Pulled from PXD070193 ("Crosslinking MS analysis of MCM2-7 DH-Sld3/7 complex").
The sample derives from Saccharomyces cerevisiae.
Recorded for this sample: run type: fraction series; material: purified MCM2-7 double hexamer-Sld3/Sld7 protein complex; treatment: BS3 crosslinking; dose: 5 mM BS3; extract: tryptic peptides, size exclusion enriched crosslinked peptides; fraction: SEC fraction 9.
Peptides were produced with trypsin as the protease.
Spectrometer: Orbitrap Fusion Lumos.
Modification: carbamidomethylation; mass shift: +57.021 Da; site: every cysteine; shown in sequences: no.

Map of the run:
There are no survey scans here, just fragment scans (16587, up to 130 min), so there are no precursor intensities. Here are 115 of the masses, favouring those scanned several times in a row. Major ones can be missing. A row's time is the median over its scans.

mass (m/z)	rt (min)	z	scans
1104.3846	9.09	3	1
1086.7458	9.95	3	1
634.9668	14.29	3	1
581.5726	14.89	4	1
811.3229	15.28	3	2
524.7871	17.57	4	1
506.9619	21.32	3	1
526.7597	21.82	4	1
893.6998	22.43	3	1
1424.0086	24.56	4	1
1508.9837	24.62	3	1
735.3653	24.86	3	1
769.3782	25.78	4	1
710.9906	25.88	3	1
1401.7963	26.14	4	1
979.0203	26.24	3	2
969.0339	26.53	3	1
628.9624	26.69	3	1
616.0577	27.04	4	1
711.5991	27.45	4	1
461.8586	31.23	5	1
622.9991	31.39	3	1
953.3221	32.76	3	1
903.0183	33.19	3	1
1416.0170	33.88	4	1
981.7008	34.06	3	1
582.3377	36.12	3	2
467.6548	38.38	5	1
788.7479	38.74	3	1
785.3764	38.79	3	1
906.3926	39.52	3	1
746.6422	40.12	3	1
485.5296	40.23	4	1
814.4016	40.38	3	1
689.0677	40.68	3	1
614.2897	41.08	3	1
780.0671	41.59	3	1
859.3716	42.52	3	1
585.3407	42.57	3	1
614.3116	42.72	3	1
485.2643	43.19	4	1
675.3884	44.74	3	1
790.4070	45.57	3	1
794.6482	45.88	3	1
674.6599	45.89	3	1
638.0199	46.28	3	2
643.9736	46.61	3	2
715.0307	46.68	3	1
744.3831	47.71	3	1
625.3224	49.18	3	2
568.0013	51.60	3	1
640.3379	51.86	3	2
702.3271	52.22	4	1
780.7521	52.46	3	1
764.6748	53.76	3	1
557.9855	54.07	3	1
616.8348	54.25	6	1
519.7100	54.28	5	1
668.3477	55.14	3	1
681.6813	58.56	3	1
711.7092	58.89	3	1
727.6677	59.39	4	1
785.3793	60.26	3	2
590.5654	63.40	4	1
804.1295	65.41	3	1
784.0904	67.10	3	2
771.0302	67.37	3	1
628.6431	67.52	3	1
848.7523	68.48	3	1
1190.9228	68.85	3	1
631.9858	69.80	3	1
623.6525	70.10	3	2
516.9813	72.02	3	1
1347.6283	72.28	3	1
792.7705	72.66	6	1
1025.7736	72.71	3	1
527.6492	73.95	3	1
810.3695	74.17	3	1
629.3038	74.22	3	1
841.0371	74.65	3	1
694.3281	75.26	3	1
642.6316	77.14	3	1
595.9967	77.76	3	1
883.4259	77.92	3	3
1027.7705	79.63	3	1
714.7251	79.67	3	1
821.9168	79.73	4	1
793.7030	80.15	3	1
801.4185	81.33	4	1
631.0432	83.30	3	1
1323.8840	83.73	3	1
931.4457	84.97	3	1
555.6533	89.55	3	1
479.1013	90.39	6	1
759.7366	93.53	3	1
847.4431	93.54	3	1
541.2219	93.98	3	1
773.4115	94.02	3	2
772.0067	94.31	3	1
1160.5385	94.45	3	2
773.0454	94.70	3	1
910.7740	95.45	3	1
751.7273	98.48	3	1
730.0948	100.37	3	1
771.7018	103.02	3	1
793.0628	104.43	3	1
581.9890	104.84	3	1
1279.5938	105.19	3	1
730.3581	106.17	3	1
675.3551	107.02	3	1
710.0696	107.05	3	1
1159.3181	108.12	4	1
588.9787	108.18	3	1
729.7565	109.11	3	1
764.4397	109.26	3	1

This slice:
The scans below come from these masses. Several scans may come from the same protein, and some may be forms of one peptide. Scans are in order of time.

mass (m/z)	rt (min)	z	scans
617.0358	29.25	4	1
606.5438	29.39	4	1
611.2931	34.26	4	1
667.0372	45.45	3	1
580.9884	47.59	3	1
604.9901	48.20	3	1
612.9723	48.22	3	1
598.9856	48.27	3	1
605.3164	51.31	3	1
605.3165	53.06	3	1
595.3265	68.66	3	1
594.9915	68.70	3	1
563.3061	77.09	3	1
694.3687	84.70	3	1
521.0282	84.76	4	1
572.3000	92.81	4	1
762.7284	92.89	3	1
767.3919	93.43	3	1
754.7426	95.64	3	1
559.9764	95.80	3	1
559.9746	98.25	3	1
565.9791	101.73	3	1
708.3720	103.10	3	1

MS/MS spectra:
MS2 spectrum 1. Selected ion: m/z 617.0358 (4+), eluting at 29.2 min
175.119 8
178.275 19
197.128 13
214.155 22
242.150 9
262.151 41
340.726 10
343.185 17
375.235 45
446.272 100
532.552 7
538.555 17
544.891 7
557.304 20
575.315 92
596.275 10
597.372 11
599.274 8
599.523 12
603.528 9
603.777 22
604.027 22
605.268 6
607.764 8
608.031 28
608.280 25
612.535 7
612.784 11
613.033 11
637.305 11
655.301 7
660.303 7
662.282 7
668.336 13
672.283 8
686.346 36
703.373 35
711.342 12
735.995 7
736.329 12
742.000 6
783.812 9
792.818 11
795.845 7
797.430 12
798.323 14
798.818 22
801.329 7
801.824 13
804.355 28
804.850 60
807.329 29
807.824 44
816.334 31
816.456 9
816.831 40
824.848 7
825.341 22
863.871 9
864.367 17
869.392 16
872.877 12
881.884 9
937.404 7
Peptide call: QINEHSQDRVESSDIQEALSR with an aluminium ion in place of three protons (+23.958 Da) (unlocalised)
How sure: 0.40
Assigned peaks:
175.119  y(1)
214.155  a(2)
242.150  b(2)
262.151  y(2)
343.185  y(6)-H2O^2
375.235  y(3)
446.272  y(4)
557.304  y(5)-H2O
575.315  y(5)
607.764  b(10)-NH3^2
612.535  precursor-H2O^4
612.784  precursor-NH3^4
613.033  precursor-NH3^4 isotope
672.283  b(11)-NH3^2
686.346  y(6)-NH3
703.373  y(6)
742.000  y(19)^3
816.334  b(14)-H2O^2
816.456  y(7)
816.831  b(14)-NH3^2
825.341  b(14)^2
872.877  b(15)-H2O^2
881.884  b(15)^2
937.404  b(16)-NH3^2

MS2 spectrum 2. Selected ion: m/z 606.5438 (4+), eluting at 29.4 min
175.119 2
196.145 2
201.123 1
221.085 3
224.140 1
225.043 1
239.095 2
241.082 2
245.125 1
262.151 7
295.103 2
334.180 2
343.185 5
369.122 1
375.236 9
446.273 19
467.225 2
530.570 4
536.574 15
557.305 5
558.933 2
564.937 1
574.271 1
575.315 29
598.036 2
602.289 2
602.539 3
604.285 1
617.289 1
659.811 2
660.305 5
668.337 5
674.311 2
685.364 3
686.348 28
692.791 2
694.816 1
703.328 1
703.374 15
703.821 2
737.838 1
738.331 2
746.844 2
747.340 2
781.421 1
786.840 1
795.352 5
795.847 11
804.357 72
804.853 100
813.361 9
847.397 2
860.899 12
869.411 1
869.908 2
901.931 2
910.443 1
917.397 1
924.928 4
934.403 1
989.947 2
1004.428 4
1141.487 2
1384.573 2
Peptide call: QINE(-h2o)HSQDRVESSDIQEALSR
How sure: 0.70
Next best: QINEHSQD(-h2o)RVESSDIQEALSR [0.10]; QINEHS(-h2o)QDRVESSDIQEALSR [0.05]
Positional isomers that this scan does not fully resolve.
Assigned peaks (top candidate):
175.119  y(1)
201.123  int LS
224.140  b(2)-H2O
245.125  y(2)-NH3
262.151  y(2)
343.185  y(6)-H2O^2
375.236  y(3)
446.273  y(4)
467.225  b(4)
536.574  b(14)^3
557.305  y(5)-H2O
574.271  b(15)^3
575.315  y(5)
602.289  precursor-NH3^4
602.539  precursor-NH3^4 isotope
604.285  b(5)
659.811  b(11)^2
685.364  y(6)-H2O
686.348  y(6)-NH3
694.816  b(12)-NH3^2
703.328  b(12)^2
703.374  y(6)
737.838  b(13)-H2O^2
738.331  b(13)-NH3^2
746.844  b(13)^2
747.340  b(13)^2 isotope
795.352  b(14)-H2O^2
795.847  b(14)-NH3^2
804.357  b(14)^2
804.853  b(14)^2 isotope
860.899  b(15)^2
901.931  y(16)-NH3^2
910.443  y(16)^2
924.928  b(16)^2
934.403  b(8)

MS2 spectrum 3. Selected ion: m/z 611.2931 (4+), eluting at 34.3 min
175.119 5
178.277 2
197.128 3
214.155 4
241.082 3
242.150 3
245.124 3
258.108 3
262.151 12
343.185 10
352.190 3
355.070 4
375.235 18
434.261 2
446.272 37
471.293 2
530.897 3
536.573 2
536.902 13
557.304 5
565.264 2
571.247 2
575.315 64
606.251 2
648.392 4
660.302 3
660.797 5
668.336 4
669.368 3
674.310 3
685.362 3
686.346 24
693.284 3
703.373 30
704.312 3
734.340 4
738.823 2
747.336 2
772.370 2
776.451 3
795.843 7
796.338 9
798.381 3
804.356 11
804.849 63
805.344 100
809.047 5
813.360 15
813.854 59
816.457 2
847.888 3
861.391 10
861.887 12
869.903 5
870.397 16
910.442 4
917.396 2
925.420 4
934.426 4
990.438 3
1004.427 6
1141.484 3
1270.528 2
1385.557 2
Peptide call: QIN(deam)EHSQDRVESSDIQEALSR
How sure: 0.80
Assigned peaks:
175.119  y(1)
214.155  a(2)
242.150  b(2)
245.124  y(2)-NH3
258.108  int QE
262.151  y(2)
343.185  y(6)-H2O^2
352.190  y(6)^2
375.235  y(3)
446.272  y(4)
557.304  y(5)-H2O
575.315  y(5)
606.251  b(5)-NH3
660.302  b(11)-H2O^2
660.797  b(11)-NH3^2
685.362  y(6)-H2O
686.346  y(6)-NH3
693.284  b(6)-NH3
703.373  y(6)
704.312  b(12)-NH3^2
734.340  y(19)^3
747.336  b(13)-H2O^2
804.849  b(14)-H2O^2
805.344  b(14)-NH3^2
813.854  b(14)^2
816.457  y(7)
861.391  b(15)-H2O^2
861.887  b(15)-NH3^2
870.397  b(15)^2
910.442  y(16)^2
925.420  b(16)-H2O^2
934.426  b(16)^2
990.438  b(17)-NH3^2

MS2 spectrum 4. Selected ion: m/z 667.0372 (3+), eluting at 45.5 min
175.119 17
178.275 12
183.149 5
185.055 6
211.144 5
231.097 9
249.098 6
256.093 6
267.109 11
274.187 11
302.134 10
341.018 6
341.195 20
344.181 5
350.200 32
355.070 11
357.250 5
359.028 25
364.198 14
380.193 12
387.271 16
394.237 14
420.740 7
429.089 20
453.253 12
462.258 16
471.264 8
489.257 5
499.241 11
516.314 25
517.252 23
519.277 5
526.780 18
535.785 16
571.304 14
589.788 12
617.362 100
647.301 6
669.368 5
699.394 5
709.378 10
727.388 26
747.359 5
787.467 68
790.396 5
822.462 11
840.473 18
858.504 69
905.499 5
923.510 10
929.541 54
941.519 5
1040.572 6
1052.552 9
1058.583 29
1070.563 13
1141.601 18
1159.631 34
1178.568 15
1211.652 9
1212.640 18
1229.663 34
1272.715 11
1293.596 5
Peptide call: EHIHPIITEAAK(ac)TELVR
How sure: 0.90
Assigned peaks:
175.119  y(1)
183.149  int PI-CO
211.144  int PI
231.097  int TE
249.098  b(2)-H2O
267.109  b(2)
274.187  y(2)
302.134  int TEA
344.181  int ITE
364.198  b(6)^2
380.193  b(3)
387.271  y(3)
394.237  y(6)^2
420.740  b(7)^2
462.258  b(8)-H2O^2
471.264  b(8)^2
489.257  a(4)
499.241  b(4)-H2O
516.314  y(4)
517.252  b(4)
526.780  b(9)-H2O^2
535.785  b(9)^2
571.304  b(10)^2
617.362  y(5)
699.394  a(6)
709.378  b(6)-H2O
727.388  b(6)
787.467  y(6)
822.462  b(7)-H2O
840.473  b(7)
858.504  y(7)
923.510  b(8)-H2O
929.541  y(8)
941.519  b(8)
1040.572  y(9)-H2O
1052.552  b(9)-H2O
1058.583  y(9)
1070.563  b(9)
1141.601  b(10)
1159.631  y(10)
1212.640  b(11)
1272.715  y(11)

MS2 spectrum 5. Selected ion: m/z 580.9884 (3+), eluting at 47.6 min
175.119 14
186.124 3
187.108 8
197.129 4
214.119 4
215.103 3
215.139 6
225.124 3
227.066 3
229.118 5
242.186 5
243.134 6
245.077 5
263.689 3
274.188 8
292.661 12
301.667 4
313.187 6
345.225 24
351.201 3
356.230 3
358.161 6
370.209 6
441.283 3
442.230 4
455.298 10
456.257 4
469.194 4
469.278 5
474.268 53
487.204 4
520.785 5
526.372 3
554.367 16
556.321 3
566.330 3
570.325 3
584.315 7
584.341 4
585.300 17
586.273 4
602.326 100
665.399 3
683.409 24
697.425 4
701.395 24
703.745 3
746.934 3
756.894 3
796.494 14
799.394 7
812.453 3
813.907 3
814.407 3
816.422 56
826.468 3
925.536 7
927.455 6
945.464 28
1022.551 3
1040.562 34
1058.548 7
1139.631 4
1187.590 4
Peptide call: LKNVVELEDVQEAVR
How sure: 0.99
Assigned peaks:
175.119  y(1)
186.124  int NV-CO
187.108  int DV-CO
214.119  int NV
215.103  int DV
215.139  int EL-CO
225.124  int EL-H2O
227.066  int ED-H2O
229.118  int VE
242.186  b(2)
243.134  int EL
245.077  int ED
274.188  y(2)
292.661  y(5)-H2O^2
301.667  y(5)^2
313.187  int NVV
345.225  y(3)
351.201  y(6)^2
356.230  b(3)
358.161  int LED
441.283  int KNVV
442.230  int NVVE
455.298  b(4)
456.257  y(4)-H2O
474.268  y(4)
487.204  int ELED
520.785  b(9)^2
526.372  a(5)
554.367  b(5)
570.325  b(10)^2
584.315  y(5)-H2O
585.300  y(5)-NH3
602.326  y(5)
665.399  b(6)-H2O
683.409  b(6)
701.395  y(6)
796.494  b(7)
799.394  y(7)-NH3
816.422  y(7)
925.536  b(8)
927.455  y(8)-H2O
945.464  y(8)
1022.551  b(9)-H2O
1040.562  b(9)
1058.548  y(9)
1139.631  b(10)
1187.590  y(10)

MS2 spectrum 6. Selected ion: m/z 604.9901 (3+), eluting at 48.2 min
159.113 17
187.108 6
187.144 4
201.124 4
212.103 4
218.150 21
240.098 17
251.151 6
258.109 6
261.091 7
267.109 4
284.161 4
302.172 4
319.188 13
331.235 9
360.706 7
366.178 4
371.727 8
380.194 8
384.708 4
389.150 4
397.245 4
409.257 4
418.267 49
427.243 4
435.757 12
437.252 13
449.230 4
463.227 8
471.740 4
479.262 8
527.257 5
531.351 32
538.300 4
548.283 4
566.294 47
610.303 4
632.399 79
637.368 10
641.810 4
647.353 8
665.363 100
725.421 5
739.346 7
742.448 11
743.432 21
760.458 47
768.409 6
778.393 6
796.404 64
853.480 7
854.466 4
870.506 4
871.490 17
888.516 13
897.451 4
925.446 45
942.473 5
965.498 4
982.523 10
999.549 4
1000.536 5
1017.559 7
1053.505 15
Peptide call: SVLHEVMEQQTISIAK
How sure: 0.99
Assigned peaks:
159.113  a(2)
187.108  b(2)
201.124  y(2)-NH3
218.150  y(2)
240.098  int EQ-H2O
251.151  int LH
258.109  int EQ
261.091  int ME
267.109  int HE
284.161  int TIS-H2O
302.172  int TIS
331.235  y(3)
366.178  int HEV
371.727  y(7)-H2O^2
380.194  int LHE
389.150  int MEQ
409.257  a(4)
418.267  y(4)
435.757  y(8)-H2O^2
437.252  b(4)
463.227  b(8)^2
479.262  int VLHE
527.257  b(9)^2
531.351  y(5)
538.300  a(5)
548.283  b(5)-H2O
566.294  b(5)
632.399  y(6)
637.368  a(6)
641.810  b(11)^2
647.353  b(6)-H2O
665.363  b(6)
742.448  y(7)-H2O
743.432  y(7)-NH3
760.458  y(7)
768.409  a(7)
778.393  b(7)-H2O
796.404  b(7)
854.466  y(15)-H2O^2
870.506  y(8)-H2O
871.490  y(8)-NH3
888.516  y(8)
897.451  a(8)
925.446  b(8)
999.549  y(9)-H2O
1000.536  y(9)-NH3
1017.559  y(9)
1053.505  b(9)

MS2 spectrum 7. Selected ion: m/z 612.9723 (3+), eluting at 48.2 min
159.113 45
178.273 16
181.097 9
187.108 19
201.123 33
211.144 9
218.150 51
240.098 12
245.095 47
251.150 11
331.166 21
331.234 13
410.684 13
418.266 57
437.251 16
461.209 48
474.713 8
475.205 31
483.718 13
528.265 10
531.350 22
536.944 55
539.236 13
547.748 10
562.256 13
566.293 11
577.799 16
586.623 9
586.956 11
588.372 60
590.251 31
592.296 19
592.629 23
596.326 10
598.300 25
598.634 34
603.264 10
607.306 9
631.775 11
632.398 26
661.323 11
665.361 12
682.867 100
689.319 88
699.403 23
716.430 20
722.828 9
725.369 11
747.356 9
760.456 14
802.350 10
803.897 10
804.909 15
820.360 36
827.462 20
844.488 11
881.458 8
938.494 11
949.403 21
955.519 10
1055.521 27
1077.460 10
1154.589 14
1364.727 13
Compared with scan 6, this peptide measures about 23.95 Da heavier. Recurring here: that scan's b(2), b(4), y(2), y(3), y(4), y(5), y(6) and y(7). Shifted by that mass, divided by the ion's charge: scan 6's b(5) to 590.251, b(6) to 689.319, b(7) to 820.360, b(8) to 949.403, b(8)^2 to 475.205.
Peptide call: SVLHEVMEQQTISIAK with an aluminium ion in place of three protons (+23.958 Da) (unlocalised)
How sure: 0.90
Assigned peaks:
159.113  a(2)
187.108  b(2)
201.123  y(2)-NH3
218.150  y(2)
251.150  int LH
331.234  y(3)
410.684  b(7)^2
418.266  y(4)
437.251  b(4)
475.205  b(8)^2
531.350  y(5)
539.236  b(9)^2
562.256  a(5)
566.293  y(10)-NH3^2
590.251  b(5)
603.264  b(10)^2
607.306  precursor-NH3^3
632.398  y(6)
661.323  a(6)
689.319  b(6)
760.456  y(7)
802.350  b(7)-H2O
820.360  b(7)
949.403  b(8)
1077.460  b(9)

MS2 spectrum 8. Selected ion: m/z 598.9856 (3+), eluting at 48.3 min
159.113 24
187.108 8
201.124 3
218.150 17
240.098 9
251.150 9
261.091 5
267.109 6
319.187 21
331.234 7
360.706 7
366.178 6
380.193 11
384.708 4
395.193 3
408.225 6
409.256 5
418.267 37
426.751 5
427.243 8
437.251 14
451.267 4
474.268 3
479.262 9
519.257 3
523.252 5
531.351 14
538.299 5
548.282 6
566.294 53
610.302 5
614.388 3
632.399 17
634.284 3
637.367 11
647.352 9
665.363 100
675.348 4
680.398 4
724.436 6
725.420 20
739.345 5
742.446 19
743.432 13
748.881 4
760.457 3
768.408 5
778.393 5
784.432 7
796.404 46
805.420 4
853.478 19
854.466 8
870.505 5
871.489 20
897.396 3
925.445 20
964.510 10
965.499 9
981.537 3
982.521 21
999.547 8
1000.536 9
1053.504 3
Compared with scan 6, this peptide measures about 18.01 Da lighter. Recurring here: scan 6's b(6), b(7), b(8), b(9), y(2), y(3), y(4) and y(5). Moved by the same mass: scan 6's y(6) to 614.388, y(7) to 742.446, y(8) to 870.505, y(9) to 999.547.
Peptide call: SVLHEVMEQQT(-h2o)ISIAK
How sure: 0.60
Assigned peaks:
159.113  a(2)
187.108  b(2)
201.124  y(2)-NH3
218.150  y(2)
251.150  int LH
261.091  int ME
267.109  int HE
331.234  y(3)
366.178  int HEV
380.193  int LHE
409.256  a(4)
418.267  y(4)
426.751  y(8)-H2O^2
427.243  y(8)-NH3^2
437.251  b(4)
479.262  int VLHE
531.351  y(5)
538.299  a(5)
548.282  b(5)-H2O
566.294  b(5)
614.388  y(6)
637.367  a(6)
647.352  b(6)-H2O
665.363  b(6)
724.436  y(7)-H2O
725.420  y(7)-NH3
742.446  y(7)
768.408  a(7)
778.393  b(7)-H2O
796.404  b(7)
853.478  y(8)-NH3
854.466  y(15)^2
870.505  y(8)
925.445  b(8)
981.537  y(9)-H2O
982.521  y(9)-NH3
999.547  y(9)
1053.504  b(9)

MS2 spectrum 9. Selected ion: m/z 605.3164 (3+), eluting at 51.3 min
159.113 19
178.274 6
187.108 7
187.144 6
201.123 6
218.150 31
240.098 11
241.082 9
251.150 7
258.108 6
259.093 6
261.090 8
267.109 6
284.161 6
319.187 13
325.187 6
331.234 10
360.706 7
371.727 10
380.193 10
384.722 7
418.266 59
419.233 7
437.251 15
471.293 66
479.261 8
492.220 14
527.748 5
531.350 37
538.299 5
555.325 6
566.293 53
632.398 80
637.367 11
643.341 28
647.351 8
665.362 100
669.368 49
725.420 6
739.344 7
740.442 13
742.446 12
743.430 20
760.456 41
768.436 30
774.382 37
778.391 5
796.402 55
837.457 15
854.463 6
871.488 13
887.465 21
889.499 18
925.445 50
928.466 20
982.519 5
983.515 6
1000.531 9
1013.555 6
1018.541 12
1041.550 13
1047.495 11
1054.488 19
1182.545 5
Relative to scan 6, the neutral mass is about 0.98 Da heavier. The peaks in common include that scan's b(7), b(8), y(2), y(3), y(4), y(5), y(6) and y(7). Moved by the same mass, divided by the ion's charge: scan 6's b(9) to 1054.488, b(9)^2 to 527.748, y(8) to 889.499, y(9) to 1018.541.
Peptide call: SVLHEVMEQ(deam)QTISIAK
How sure: 0.99
Assigned peaks:
159.113  a(2)
187.108  b(2)
201.123  y(2)-NH3
218.150  y(2)
241.082  int EQ(deam)-H2O
251.150  int LH
258.108  int Q(deam)Q
259.093  int EQ(deam)
261.090  int ME
267.109  int HE
331.234  y(3)
371.727  y(7)-H2O^2
380.193  int LHE
418.266  y(4)
437.251  b(4)
479.261  int VLHE
527.748  b(9)^2
531.350  y(5)
538.299  a(5)
566.293  b(5)
632.398  y(6)
637.367  a(6)
647.351  b(6)-H2O
665.362  b(6)
742.446  y(7)-H2O
743.430  y(7)-NH3
760.456  y(7)
778.391  b(7)-H2O
796.402  b(7)
871.488  y(8)-H2O
889.499  y(8)
925.445  b(8)
1000.531  y(9)-H2O
1018.541  y(9)
1054.488  b(9)
1182.545  b(10)

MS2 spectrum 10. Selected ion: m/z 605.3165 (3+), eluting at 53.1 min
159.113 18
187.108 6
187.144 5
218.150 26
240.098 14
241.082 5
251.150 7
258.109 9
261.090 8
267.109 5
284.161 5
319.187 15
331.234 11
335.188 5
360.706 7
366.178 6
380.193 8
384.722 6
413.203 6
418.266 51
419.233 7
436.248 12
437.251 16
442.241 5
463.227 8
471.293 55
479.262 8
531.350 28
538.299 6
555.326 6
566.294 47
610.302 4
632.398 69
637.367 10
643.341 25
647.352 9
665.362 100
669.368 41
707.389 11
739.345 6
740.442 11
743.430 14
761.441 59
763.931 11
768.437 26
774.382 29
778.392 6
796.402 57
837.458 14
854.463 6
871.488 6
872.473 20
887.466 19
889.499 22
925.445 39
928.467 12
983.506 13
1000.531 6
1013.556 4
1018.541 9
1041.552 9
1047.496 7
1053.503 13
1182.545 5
The same precursor as scan 9, but 2 min later. A modification may sit on another residue here, which would move the fragments between the two sites. Shared peaks include that scan's b(10), y(2), y(3), y(4), y(5), y(6), y(8) and y(9).
Peptide call: SVLHEVMEQQ(deam)TISIAK
How sure: 0.99
Assigned peaks:
159.113  a(2)
187.108  b(2)
218.150  y(2)
240.098  int EQ-H2O
251.150  int LH
258.109  int EQ
261.090  int ME
267.109  int HE
331.234  y(3)
366.178  int HEV
380.193  int LHE
418.266  y(4)
436.248  y(8)-H2O^2
437.251  b(4)
463.227  b(8)^2
479.262  int VLHE
531.350  y(5)
538.299  a(5)
566.294  b(5)
632.398  y(6)
637.367  a(6)
647.352  b(6)-H2O
665.362  b(6)
743.430  y(7)-H2O
761.441  y(7)
778.392  b(7)-H2O
796.402  b(7)
871.488  y(8)-H2O
872.473  y(8)-NH3
889.499  y(8)
925.445  b(8)
1000.531  y(9)-H2O
1018.541  y(9)
1053.503  b(9)
1182.545  b(10)

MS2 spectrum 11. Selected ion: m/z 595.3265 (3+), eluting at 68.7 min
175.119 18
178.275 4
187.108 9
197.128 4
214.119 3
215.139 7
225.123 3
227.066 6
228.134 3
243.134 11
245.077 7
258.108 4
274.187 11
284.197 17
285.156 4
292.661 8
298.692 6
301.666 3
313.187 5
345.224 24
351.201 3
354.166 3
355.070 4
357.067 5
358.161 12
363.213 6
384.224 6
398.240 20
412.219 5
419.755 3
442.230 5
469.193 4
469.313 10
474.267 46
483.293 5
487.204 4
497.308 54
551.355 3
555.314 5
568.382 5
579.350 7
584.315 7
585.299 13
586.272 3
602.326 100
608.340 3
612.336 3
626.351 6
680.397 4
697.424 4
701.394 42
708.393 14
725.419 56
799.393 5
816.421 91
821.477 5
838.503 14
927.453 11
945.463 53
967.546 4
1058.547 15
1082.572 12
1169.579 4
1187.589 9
Peptide call: (ac)-LKNVVELEDVQEAVR with an M+1 precursor
How sure: 0.55
Next best: LK(ac)NVVELEDVQEAVR with an M+1 precursor [0.40]
Positional isomers that this scan does not fully resolve.
Assigned peaks (top candidate):
175.119  y(1)
214.119  int NV
215.139  int EL-CO
225.123  int EL-H2O
227.066  int ED-H2O
228.134  int VQ
243.134  int EL
245.077  int ED
258.108  int QE
274.187  y(2)
284.197  b(2)
292.661  y(5)-H2O^2
298.692  b(5)^2
301.666  y(5)^2
313.187  int NVV
345.224  y(3)
351.201  y(6)^2
358.161  int LED
363.213  b(6)^2
398.240  b(3)
419.755  b(7)^2
442.230  int NVVE
469.313  a(4)
474.267  y(4)
487.204  int ELED
497.308  b(4)
579.350  b(5)-NH3
584.315  y(5)-H2O
585.299  y(5)-NH3
602.326  y(5)
697.424  a(6)
701.394  y(6)
708.393  b(6)-NH3
725.419  b(6)
799.393  y(7)-NH3
816.421  y(7)
821.477  b(7)-NH3
838.503  b(7)
927.453  y(8)-H2O
945.463  y(8)
967.546  b(8)
1058.547  y(9)
1082.572  b(9)
1169.579  y(10)-H2O
1187.589  y(10)

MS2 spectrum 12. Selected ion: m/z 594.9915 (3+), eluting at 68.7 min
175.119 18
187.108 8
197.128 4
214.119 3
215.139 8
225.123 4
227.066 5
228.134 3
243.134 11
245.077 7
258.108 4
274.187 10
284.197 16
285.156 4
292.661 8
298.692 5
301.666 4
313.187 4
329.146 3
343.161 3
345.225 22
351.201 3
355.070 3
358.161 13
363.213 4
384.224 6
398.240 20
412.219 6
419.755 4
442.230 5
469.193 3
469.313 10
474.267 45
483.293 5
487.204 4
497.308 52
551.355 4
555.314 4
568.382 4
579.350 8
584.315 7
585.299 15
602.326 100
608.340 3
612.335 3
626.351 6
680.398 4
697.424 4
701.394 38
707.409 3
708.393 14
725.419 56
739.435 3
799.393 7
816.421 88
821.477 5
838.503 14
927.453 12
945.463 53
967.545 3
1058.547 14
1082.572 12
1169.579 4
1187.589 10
Peptide call: LK(ac)NVVELEDVQEAVR
How sure: 0.50
Next best: (ac)-LKNVVELEDVQEAVR [0.40]
Positional isomers that this scan does not fully resolve.
Assigned peaks (top candidate):
175.119  y(1)
214.119  int NV
215.139  int EL-CO
225.123  int EL-H2O
227.066  int ED-H2O
228.134  int VQ
243.134  int EL
245.077  int ED
258.108  int QE
274.187  y(2)
284.197  b(2)
285.156  int K(ac)N
292.661  y(5)-H2O^2
298.692  b(5)^2
301.666  y(5)^2
313.187  int NVV
329.146  int QEA
343.161  int DVQ
345.225  y(3)
351.201  y(6)^2
358.161  int LED
363.213  b(6)^2
384.224  int K(ac)NV
398.240  b(3)
419.755  b(7)^2
442.230  int NVVE
469.313  a(4)
474.267  y(4)
483.293  int K(ac)NVV
487.204  int ELED
497.308  b(4)
579.350  b(5)-NH3
584.315  y(5)-H2O
585.299  y(5)-NH3
602.326  y(5)
697.424  a(6)
701.394  y(6)
707.409  b(6)-H2O
708.393  b(6)-NH3
725.419  b(6)
799.393  y(7)-NH3
816.421  y(7)
821.477  b(7)-NH3
838.503  b(7)
927.453  y(8)-H2O
945.463  y(8)
967.545  b(8)
1058.547  y(9)
1082.572  b(9)
1169.579  y(10)-H2O
1187.589  y(10)

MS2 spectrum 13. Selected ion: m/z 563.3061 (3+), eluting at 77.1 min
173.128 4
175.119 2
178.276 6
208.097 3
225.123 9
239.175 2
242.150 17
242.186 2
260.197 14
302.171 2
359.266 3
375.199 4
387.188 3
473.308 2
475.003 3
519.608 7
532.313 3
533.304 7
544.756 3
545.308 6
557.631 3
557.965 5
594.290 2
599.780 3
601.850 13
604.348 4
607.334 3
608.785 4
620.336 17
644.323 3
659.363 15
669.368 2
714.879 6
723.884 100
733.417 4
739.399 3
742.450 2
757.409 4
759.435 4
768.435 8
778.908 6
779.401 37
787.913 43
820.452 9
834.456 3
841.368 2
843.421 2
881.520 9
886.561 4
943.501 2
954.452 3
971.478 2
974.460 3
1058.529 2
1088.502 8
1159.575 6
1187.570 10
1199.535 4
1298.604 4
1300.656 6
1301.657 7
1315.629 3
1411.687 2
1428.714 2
Peptide call: LQEDLSREIMNVLK
How sure: 0.99
Assigned peaks:
225.123  b(2)-NH3
242.150  b(2)
242.186  y(2)-H2O
260.197  y(2)
359.266  y(3)
473.308  y(4)
545.308  y(9)^2
557.631  precursor-NH3^3
557.965  precursor-NH3^3 isotope
601.850  y(10)^2
604.348  y(5)
659.363  y(11)^2
714.879  y(12)-H2O^2
723.884  y(12)^2
778.908  y(13)-H2O^2
779.401  y(13)-NH3^2
787.913  y(13)^2
954.452  b(8)-NH3
971.478  b(8)
1411.687  b(12)-NH3
1428.714  b(12)

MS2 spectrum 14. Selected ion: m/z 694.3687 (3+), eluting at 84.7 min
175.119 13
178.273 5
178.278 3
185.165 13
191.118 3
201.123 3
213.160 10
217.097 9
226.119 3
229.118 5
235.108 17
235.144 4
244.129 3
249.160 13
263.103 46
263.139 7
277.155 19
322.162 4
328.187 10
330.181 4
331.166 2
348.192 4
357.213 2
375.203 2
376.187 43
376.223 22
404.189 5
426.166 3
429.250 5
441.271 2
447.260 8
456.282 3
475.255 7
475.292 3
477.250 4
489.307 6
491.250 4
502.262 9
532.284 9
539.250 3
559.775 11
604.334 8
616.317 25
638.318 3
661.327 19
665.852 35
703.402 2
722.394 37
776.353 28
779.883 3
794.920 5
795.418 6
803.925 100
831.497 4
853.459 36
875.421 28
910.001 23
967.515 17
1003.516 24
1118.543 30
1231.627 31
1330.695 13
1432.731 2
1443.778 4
Peptide call: FDLVYLVLDKVDEKNDR
How sure: 0.99
Assigned peaks:
175.119  y(1)
185.165  int LV-CO
201.123  int DL-CO
213.160  int LV
229.118  int DL
235.108  a(2)
235.144  int VY-CO
244.129  int DK
249.160  int YL-CO
263.103  b(2)
263.139  int VY
277.155  int YL
322.162  y(5)-H2O^2
328.187  int DLV
331.166  y(5)^2
348.192  a(3)
357.213  int LDK
376.187  b(3)
376.223  int LVY
404.189  y(3)
441.271  int LVLD
447.260  a(4)
456.282  int VLDK
475.255  b(4)
475.292  int VYLV
489.307  int LVYL
491.250  int DLVY
502.262  y(8)^2
532.284  y(4)
559.775  y(9)^2
616.317  y(10)^2
638.318  b(5)
661.327  y(5)
665.852  y(11)^2
722.394  y(12)^2
776.353  y(6)
794.920  y(13)-H2O^2
795.418  y(13)-NH3^2
803.925  y(13)^2
853.459  y(14)^2
875.421  y(7)
910.001  y(15)^2
967.515  y(16)^2
1003.516  y(8)
1118.543  y(9)
1231.627  y(10)
1330.695  y(11)
1443.778  y(12)

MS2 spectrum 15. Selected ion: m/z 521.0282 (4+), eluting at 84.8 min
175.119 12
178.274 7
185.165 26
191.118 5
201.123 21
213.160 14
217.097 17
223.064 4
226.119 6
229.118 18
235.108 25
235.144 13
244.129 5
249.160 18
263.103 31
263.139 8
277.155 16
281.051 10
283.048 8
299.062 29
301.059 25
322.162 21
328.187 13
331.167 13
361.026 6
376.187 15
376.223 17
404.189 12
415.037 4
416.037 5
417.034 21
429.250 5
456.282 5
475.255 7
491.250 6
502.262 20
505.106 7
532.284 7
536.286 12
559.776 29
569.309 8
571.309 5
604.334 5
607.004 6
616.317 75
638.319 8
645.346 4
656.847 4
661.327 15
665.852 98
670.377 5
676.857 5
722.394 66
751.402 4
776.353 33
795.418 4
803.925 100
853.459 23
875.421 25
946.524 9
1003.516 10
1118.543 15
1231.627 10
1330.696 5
The same neutral mass as scan 14, at another charge and at about the same time. The peaks in common include that scan's y(9)^2, y(10), y(10)^2, y(11), y(11)^2, y(12)^2, y(13)^2 and y(14)^2.
Peptide call: FDLVYLVLDKVDEKNDR
How sure: 0.99
Assigned peaks:
175.119  y(1)
185.165  int LV-CO
201.123  int DL-CO
213.160  int LV
229.118  int DL
235.108  a(2)
235.144  int VY-CO
244.129  int DK
249.160  int YL-CO
263.103  b(2)
263.139  int VY
277.155  int YL
322.162  y(5)-H2O^2
328.187  int DLV
331.167  y(5)^2
376.187  b(3)
376.223  int LVY
404.189  y(3)
456.282  int VLDK
475.255  b(4)
491.250  int DLVY
502.262  y(8)^2
532.284  y(4)
536.286  y(13)^3
559.776  y(9)^2
569.309  y(14)^3
607.004  y(15)^3
616.317  y(10)^2
638.319  b(5)
645.346  y(16)^3
656.847  y(11)-H2O^2
661.327  y(5)
665.852  y(11)^2
722.394  y(12)^2
751.402  b(6)
776.353  y(6)
795.418  y(13)-NH3^2
803.925  y(13)^2
853.459  y(14)^2
875.421  y(7)
1003.516  y(8)
1118.543  y(9)
1231.627  y(10)
1330.696  y(11)

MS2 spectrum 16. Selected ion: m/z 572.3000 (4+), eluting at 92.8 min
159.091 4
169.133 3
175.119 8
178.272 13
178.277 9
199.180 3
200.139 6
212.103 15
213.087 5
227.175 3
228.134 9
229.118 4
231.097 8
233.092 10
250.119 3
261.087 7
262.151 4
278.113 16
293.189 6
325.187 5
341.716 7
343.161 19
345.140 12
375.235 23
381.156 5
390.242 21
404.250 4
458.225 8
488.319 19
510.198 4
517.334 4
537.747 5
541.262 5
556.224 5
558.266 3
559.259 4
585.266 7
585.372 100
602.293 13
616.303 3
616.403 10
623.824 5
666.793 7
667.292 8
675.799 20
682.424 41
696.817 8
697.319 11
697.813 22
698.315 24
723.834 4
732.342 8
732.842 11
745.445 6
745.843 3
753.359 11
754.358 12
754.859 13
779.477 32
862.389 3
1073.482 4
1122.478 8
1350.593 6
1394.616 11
Peptide call: YNPNLPVTENIDLPPPLLSR and an aluminium ion in place of three protons (+23.958 Da), position not fixed by the fragments
How sure: 0.90
Assigned peaks:
175.119  y(1)
199.180  int LL-CO
200.139  int NL-CO
212.103  int NP
227.175  int LL
228.134  int NL
229.118  int ID
250.119  a(2)
261.087  b(2)-NH3
262.151  y(2)
278.113  b(2)
293.189  y(5)^2
325.187  int PNL
341.716  y(6)^2
343.161  int NID
375.235  y(3)
390.242  y(7)^2
488.319  y(4)
585.266  b(5)-NH3
585.372  y(5)
602.293  b(5)
682.424  y(6)
779.477  y(7)
1394.616  b(12)

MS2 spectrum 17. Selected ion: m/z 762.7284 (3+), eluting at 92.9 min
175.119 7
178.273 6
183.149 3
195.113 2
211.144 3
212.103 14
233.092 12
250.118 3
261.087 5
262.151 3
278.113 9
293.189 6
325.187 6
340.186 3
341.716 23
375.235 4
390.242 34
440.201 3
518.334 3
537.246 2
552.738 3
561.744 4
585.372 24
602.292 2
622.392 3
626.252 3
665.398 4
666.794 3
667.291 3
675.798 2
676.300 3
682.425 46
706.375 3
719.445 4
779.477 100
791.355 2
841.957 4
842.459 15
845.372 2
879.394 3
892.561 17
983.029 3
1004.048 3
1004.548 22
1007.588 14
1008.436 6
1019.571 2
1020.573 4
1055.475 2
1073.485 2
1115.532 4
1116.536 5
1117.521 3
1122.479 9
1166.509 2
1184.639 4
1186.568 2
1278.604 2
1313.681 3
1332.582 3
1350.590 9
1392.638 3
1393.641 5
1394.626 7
Same neutral mass as scan 16, in a different charge state and at about the same time. Recurring here: scan 16's y(2), y(3), y(5), y(5)^2, y(6), y(6)^2, y(7) and y(7)^2.
Peptide call: YNPNLPVTENIDLPPPLLSR, carrying an aluminium ion in place of three protons (+23.958 Da) at an undetermined site
How sure: 0.90
Assigned peaks:
175.119  y(1)
183.149  int LP-CO
195.113  int PP
211.144  int LP
212.103  int NP
250.118  a(2)
261.087  b(2)-NH3
262.151  y(2)
278.113  b(2)
293.189  y(5)^2
325.187  int PNL
341.716  y(6)^2
375.235  y(3)
390.242  y(7)^2
518.334  int PPPLL
585.372  y(5)
602.292  b(5)
665.398  y(6)-NH3
682.425  y(6)
779.477  y(7)
892.561  y(8)
1007.588  y(9)
1166.509  b(10)
1394.626  b(12)

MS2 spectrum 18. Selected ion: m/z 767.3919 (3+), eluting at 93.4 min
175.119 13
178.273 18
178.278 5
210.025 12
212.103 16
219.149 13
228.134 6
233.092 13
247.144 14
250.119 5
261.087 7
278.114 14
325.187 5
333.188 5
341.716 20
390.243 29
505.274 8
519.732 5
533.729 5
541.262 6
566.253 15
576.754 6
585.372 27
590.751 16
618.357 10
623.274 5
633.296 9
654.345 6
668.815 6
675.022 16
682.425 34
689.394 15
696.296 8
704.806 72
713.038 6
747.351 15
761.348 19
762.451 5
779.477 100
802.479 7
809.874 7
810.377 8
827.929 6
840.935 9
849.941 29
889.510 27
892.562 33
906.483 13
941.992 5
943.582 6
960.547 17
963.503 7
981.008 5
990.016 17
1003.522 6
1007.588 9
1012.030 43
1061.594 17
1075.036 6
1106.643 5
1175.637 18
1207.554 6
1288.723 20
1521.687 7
Compared with scan 16, the neutral mass is about 13.98 Da heavier. The peaks in common include scan 16's b(2), y(1), y(5), y(6), y(6)^2, y(7) and y(7)^2.
Peptide call: YNPNLPVTENIDLPPPLLSR plus a calcium ion in place of two protons (+37.947 Da), site not determined
How sure: 0.90
Assigned peaks:
175.119  y(1)
212.103  int NP
228.134  int NL
250.119  a(2)
261.087  b(2)-NH3
278.114  b(2)
325.187  int PNL
341.716  y(6)^2
390.243  y(7)^2
585.372  y(5)
675.022  y(18)^3
682.425  y(6)
713.038  y(19)^3
762.451  y(7)-NH3
779.477  y(7)
840.935  y(15)-H2O^2
849.941  y(15)^2
892.562  y(8)
906.483  y(16)^2
963.503  y(17)^2
1003.522  y(18)-NH3^2
1007.588  y(9)
1012.030  y(18)^2
1521.687  b(13)

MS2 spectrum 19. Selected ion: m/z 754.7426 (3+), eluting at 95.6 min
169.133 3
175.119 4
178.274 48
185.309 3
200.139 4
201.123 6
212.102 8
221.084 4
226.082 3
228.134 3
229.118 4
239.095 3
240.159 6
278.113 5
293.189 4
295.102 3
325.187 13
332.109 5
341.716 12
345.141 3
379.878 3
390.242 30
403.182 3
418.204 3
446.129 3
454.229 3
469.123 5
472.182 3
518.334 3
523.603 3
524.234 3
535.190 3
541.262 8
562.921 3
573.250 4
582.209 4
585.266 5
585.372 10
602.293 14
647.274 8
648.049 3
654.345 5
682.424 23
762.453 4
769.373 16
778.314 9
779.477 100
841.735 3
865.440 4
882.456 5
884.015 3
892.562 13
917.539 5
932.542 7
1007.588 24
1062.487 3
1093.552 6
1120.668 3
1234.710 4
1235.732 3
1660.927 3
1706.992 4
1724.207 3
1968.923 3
Relative to scan 17, this peptide measures about 23.96 Da lighter. Shared peaks include scan 17's y(5), y(5)^2, y(6), y(6)^2, y(7), y(7)^2, y(8) and y(9).
Peptide call: YNPNLPVTENIDLPPPLLSR
How sure: 0.99
Assigned peaks:
175.119  y(1)
200.139  int NL-CO
201.123  int VT
212.102  int NP
228.134  int NL
229.118  int ID
278.113  b(2)
293.189  y(5)^2
325.187  int PNL
341.716  y(6)^2
345.141  int TEN
390.242  y(7)^2
472.182  b(4)-NH3
518.334  int PPPLL
541.262  int PVTEN
585.266  b(5)-NH3
585.372  y(5)
602.293  b(5)
654.345  int PVTENI
682.424  y(6)
762.453  y(7)-NH3
779.477  y(7)
892.562  y(8)
1007.588  y(9)
1120.668  y(10)
1234.710  y(11)
1660.927  y(15)

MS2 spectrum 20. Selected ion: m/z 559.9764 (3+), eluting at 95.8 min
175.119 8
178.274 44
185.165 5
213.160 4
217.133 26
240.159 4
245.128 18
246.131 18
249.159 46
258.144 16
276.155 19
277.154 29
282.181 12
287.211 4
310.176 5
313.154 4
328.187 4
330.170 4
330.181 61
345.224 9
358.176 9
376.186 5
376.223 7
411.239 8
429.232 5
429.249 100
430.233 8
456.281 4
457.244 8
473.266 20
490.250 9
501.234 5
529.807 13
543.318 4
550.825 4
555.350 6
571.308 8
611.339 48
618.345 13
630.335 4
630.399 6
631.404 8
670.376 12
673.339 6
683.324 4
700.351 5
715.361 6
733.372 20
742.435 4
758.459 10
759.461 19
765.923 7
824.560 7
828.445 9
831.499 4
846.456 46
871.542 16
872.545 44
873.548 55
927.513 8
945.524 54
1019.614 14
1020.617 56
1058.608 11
Peptide call: FD(-h2o)LVYLVLDKVDEK
How sure: 0.80
Assigned peaks:
258.144  y(2)-H2O
276.155  y(2)
310.176  int D(-h2o)LV
328.187  int VLD
330.181  a(3)
358.176  b(3)
376.223  int LVY
429.249  a(4)
456.281  int VLDK
457.244  b(4)
473.266  y(8)^2
490.250  y(4)
529.807  y(9)^2
611.339  y(10)^2
618.345  y(5)
715.361  y(6)-H2O
733.372  y(6)
765.923  y(13)^2
828.445  y(7)-H2O
846.456  y(7)
927.513  y(8)-H2O
945.524  y(8)
1058.608  y(9)

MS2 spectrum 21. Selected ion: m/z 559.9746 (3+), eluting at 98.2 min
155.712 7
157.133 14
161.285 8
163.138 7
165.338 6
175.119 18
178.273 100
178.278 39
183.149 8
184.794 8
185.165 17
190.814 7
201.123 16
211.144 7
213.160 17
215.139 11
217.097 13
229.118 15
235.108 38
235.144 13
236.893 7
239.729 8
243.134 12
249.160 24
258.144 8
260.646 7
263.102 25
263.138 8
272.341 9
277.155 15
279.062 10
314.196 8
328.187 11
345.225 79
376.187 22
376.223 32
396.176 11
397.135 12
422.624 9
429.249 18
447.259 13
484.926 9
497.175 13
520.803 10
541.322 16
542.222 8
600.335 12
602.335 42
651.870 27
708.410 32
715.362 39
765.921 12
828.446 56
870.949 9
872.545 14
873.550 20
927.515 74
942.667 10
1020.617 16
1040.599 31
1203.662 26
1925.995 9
Compared with scan 15, this peptide measures about 403.18 Da lighter. Shared peaks include that scan's b(2) and b(3). Moved by the same mass, divided by the ion's charge: scan 15's y(8) to 600.335 (y(5) here), y(9) to 715.362 (y(6) here), y(10) to 828.446 (y(7) here), y(11) to 927.515 (y(8) here), y(12)^2 to 520.803 (y(9)^2 here).
Peptide call: FDLVYLVLDKVD(-h2o)EK
How sure: 0.50
Next best: FDLVYLVLDKVDE(-h2o)K [0.30]; FDLVYLVLD(-h2o)KVDEK [0.05]
Positional isomers that this scan does not fully resolve.
Assigned peaks (top candidate):
235.108  a(2)
258.144  y(2)-H2O
263.102  b(2)
328.187  int DLV
376.187  b(3)
376.223  int LVY
520.803  y(9)^2
600.335  y(5)
602.335  y(10)^2
651.870  y(11)^2
708.410  y(12)^2
715.362  y(6)
765.921  y(13)^2
828.446  y(7)
927.515  y(8)
1040.599  y(9)
1203.662  y(10)

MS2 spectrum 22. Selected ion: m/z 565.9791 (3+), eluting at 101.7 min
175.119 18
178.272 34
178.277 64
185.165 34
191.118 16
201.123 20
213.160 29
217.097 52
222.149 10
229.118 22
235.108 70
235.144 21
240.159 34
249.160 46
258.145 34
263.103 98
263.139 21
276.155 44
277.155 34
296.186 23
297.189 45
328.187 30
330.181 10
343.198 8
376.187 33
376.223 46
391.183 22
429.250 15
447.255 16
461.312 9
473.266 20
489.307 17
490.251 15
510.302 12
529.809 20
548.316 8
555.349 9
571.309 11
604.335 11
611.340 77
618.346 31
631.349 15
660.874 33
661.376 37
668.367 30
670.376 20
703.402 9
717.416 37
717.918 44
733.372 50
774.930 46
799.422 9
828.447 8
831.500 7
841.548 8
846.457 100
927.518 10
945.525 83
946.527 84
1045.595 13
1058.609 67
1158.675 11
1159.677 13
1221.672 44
Against scan 15, this peptide measures about 385.17 Da lighter. The peaks in common include that scan's b(2) and b(3). Shifted by that mass: scan 15's y(5) to 276.155 (y(2) here), y(6) to 391.183 (y(3) here), y(7) to 490.251 (y(4) here), y(8) to 618.346 (y(5) here), y(9) to 733.372 (y(6) here).
Peptide call: FDLVYLVLDKVDEK
How sure: 0.99
Assigned peaks:
185.165  int LV-CO
201.123  int DL-CO
213.160  int LV
229.118  int DL
235.108  a(2)
235.144  int VY-CO
249.160  int YL-CO
258.145  y(2)-H2O
263.103  b(2)
263.139  int VY
276.155  y(2)
277.155  int YL
328.187  int DLV
343.198  int DKV
376.187  b(3)
376.223  int LVY
391.183  y(3)
473.266  y(8)^2
489.307  int LVYL
490.251  y(4)
529.809  y(9)^2
611.340  y(10)^2
618.346  y(5)
660.874  y(11)^2
661.376  y(11)^2 isotope
717.416  y(12)^2
717.918  y(12)^2 isotope
733.372  y(6)
774.930  y(13)^2
828.447  y(7)-H2O
846.457  y(7)
927.518  y(8)-H2O
945.525  y(8)
946.527  y(8) isotope
1058.609  y(9)
1221.672  y(10)

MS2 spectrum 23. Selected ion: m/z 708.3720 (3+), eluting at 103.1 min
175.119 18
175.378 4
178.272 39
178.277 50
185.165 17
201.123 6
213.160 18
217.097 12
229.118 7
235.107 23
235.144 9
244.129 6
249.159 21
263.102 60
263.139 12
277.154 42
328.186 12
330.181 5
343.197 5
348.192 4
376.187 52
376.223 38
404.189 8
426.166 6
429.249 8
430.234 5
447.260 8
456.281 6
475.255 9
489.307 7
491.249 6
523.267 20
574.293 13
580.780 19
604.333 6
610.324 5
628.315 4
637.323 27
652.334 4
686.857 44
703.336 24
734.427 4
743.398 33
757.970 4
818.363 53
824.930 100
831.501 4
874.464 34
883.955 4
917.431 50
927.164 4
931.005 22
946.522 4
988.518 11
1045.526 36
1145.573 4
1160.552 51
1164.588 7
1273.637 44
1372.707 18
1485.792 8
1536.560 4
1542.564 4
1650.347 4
Compared with scan 14, the neutral mass is about 42.01 Da heavier. The peaks in common include scan 14's b(2), b(3), b(4), y(1) and y(3). Shifted by that mass: that scan's y(4) to 574.293, y(5) to 703.336, y(6) to 818.363, y(7) to 917.431, y(8) to 1045.526.
Peptide call: FDLVYLVLDKVDEK(ac)NDR
How sure: 0.90
Assigned peaks:
175.119  y(1)
185.165  int LV-CO
201.123  int DL-CO
213.160  int LV
229.118  int DL
235.107  a(2)
235.144  int VY-CO
244.129  int DK
249.159  int YL-CO
263.102  b(2)
263.139  int VY
277.154  int YL
328.186  int DLV
343.197  int DKV
348.192  a(3)
376.187  b(3)
376.223  int LVY
404.189  y(3)
447.260  a(4)
456.281  int VLDK
475.255  b(4)
489.307  int LVYL
491.249  int DLVY
523.267  y(8)^2
574.293  y(4)
580.780  y(9)^2
628.315  y(10)-H2O^2
637.323  y(10)^2
686.857  y(11)^2
703.336  y(5)
743.398  y(12)^2
818.363  y(6)
824.930  y(13)^2
874.464  y(14)^2
917.431  y(7)
931.005  y(15)^2
988.518  y(16)^2
1045.526  y(8)
1160.552  y(9)
1273.637  y(10)
1372.707  y(11)
1485.792  y(12)

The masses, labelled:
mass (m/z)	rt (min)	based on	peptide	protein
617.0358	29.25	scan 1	QINEHSQDRVESSDIQEALSR and an aluminium ion in place of three protons (+23.958 Da), position not fixed by the fragments (only a guess)	MCM4, if the peptide is right
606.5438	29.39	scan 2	QINE(-h2o)HSQDRVESSDIQEALSR (uncertain)	MCM4, if the peptide is right
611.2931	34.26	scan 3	QIN(deam)EHSQDRVESSDIQEALSR (uncertain)	MCM4, if the peptide is right
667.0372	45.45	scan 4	EHIHPIITEAAK(ac)TELVR	MCM4
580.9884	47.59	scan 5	LKNVVELEDVQEAVR	MCM4
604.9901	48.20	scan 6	SVLHEVMEQQTISIAK	MCM4
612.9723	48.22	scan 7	SVLHEVMEQQTISIAK, carrying an aluminium ion in place of three protons (+23.958 Da) at an undetermined site	MCM4
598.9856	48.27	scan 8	SVLHEVMEQQT(-h2o)ISIAK (uncertain)	MCM4, if the peptide is right
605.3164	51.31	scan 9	SVLHEVMEQ(deam)QTISIAK	MCM4
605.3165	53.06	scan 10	SVLHEVMEQQ(deam)TISIAK	MCM4
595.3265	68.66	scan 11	(ac)-LKNVVELEDVQEAVR with an M+1 precursor (site uncertain)	MCM4
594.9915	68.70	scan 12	LK(ac)NVVELEDVQEAVR (site uncertain)	MCM4
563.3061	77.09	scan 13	LQEDLSREIMNVLK	MCM4
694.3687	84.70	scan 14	FDLVYLVLDKVDEKNDR	MCM4
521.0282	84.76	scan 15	FDLVYLVLDKVDEKNDR	MCM4
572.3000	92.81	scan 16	YNPNLPVTENIDLPPPLLSR and an aluminium ion in place of three protons (+23.958 Da), position not fixed by the fragments	MCM4
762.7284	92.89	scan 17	YNPNLPVTENIDLPPPLLSR and an aluminium ion in place of three protons (+23.958 Da), position not fixed by the fragments	MCM4
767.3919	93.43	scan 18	YNPNLPVTENIDLPPPLLSR with a calcium ion in place of two protons (+37.947 Da); the site is not settled	MCM4
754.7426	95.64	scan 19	YNPNLPVTENIDLPPPLLSR	MCM4
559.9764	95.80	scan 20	FD(-h2o)LVYLVLDKVDEK (uncertain)	MCM4, if the peptide is right
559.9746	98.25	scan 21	FDLVYLVLDKVD(-h2o)EK (site uncertain)	MCM4
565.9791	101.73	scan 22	FDLVYLVLDKVDEK	MCM4
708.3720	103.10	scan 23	FDLVYLVLDKVDEK(ac)NDR	MCM4

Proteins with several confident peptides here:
- Scans 4, 5, 6, 7, 9, 10, 11, 12, 13, 14, 15, 16, 17, 18, 19, 21, 22 and 23: 7 peptides of DNA replication licensing factor MCM4 (MCM4, P30665). These scans cover residues 643-658, 682-718, 756-772, 813-827 and 861-874 of its 933 residues. Scans 1, 2, 3, 8 and 20 may belong here too.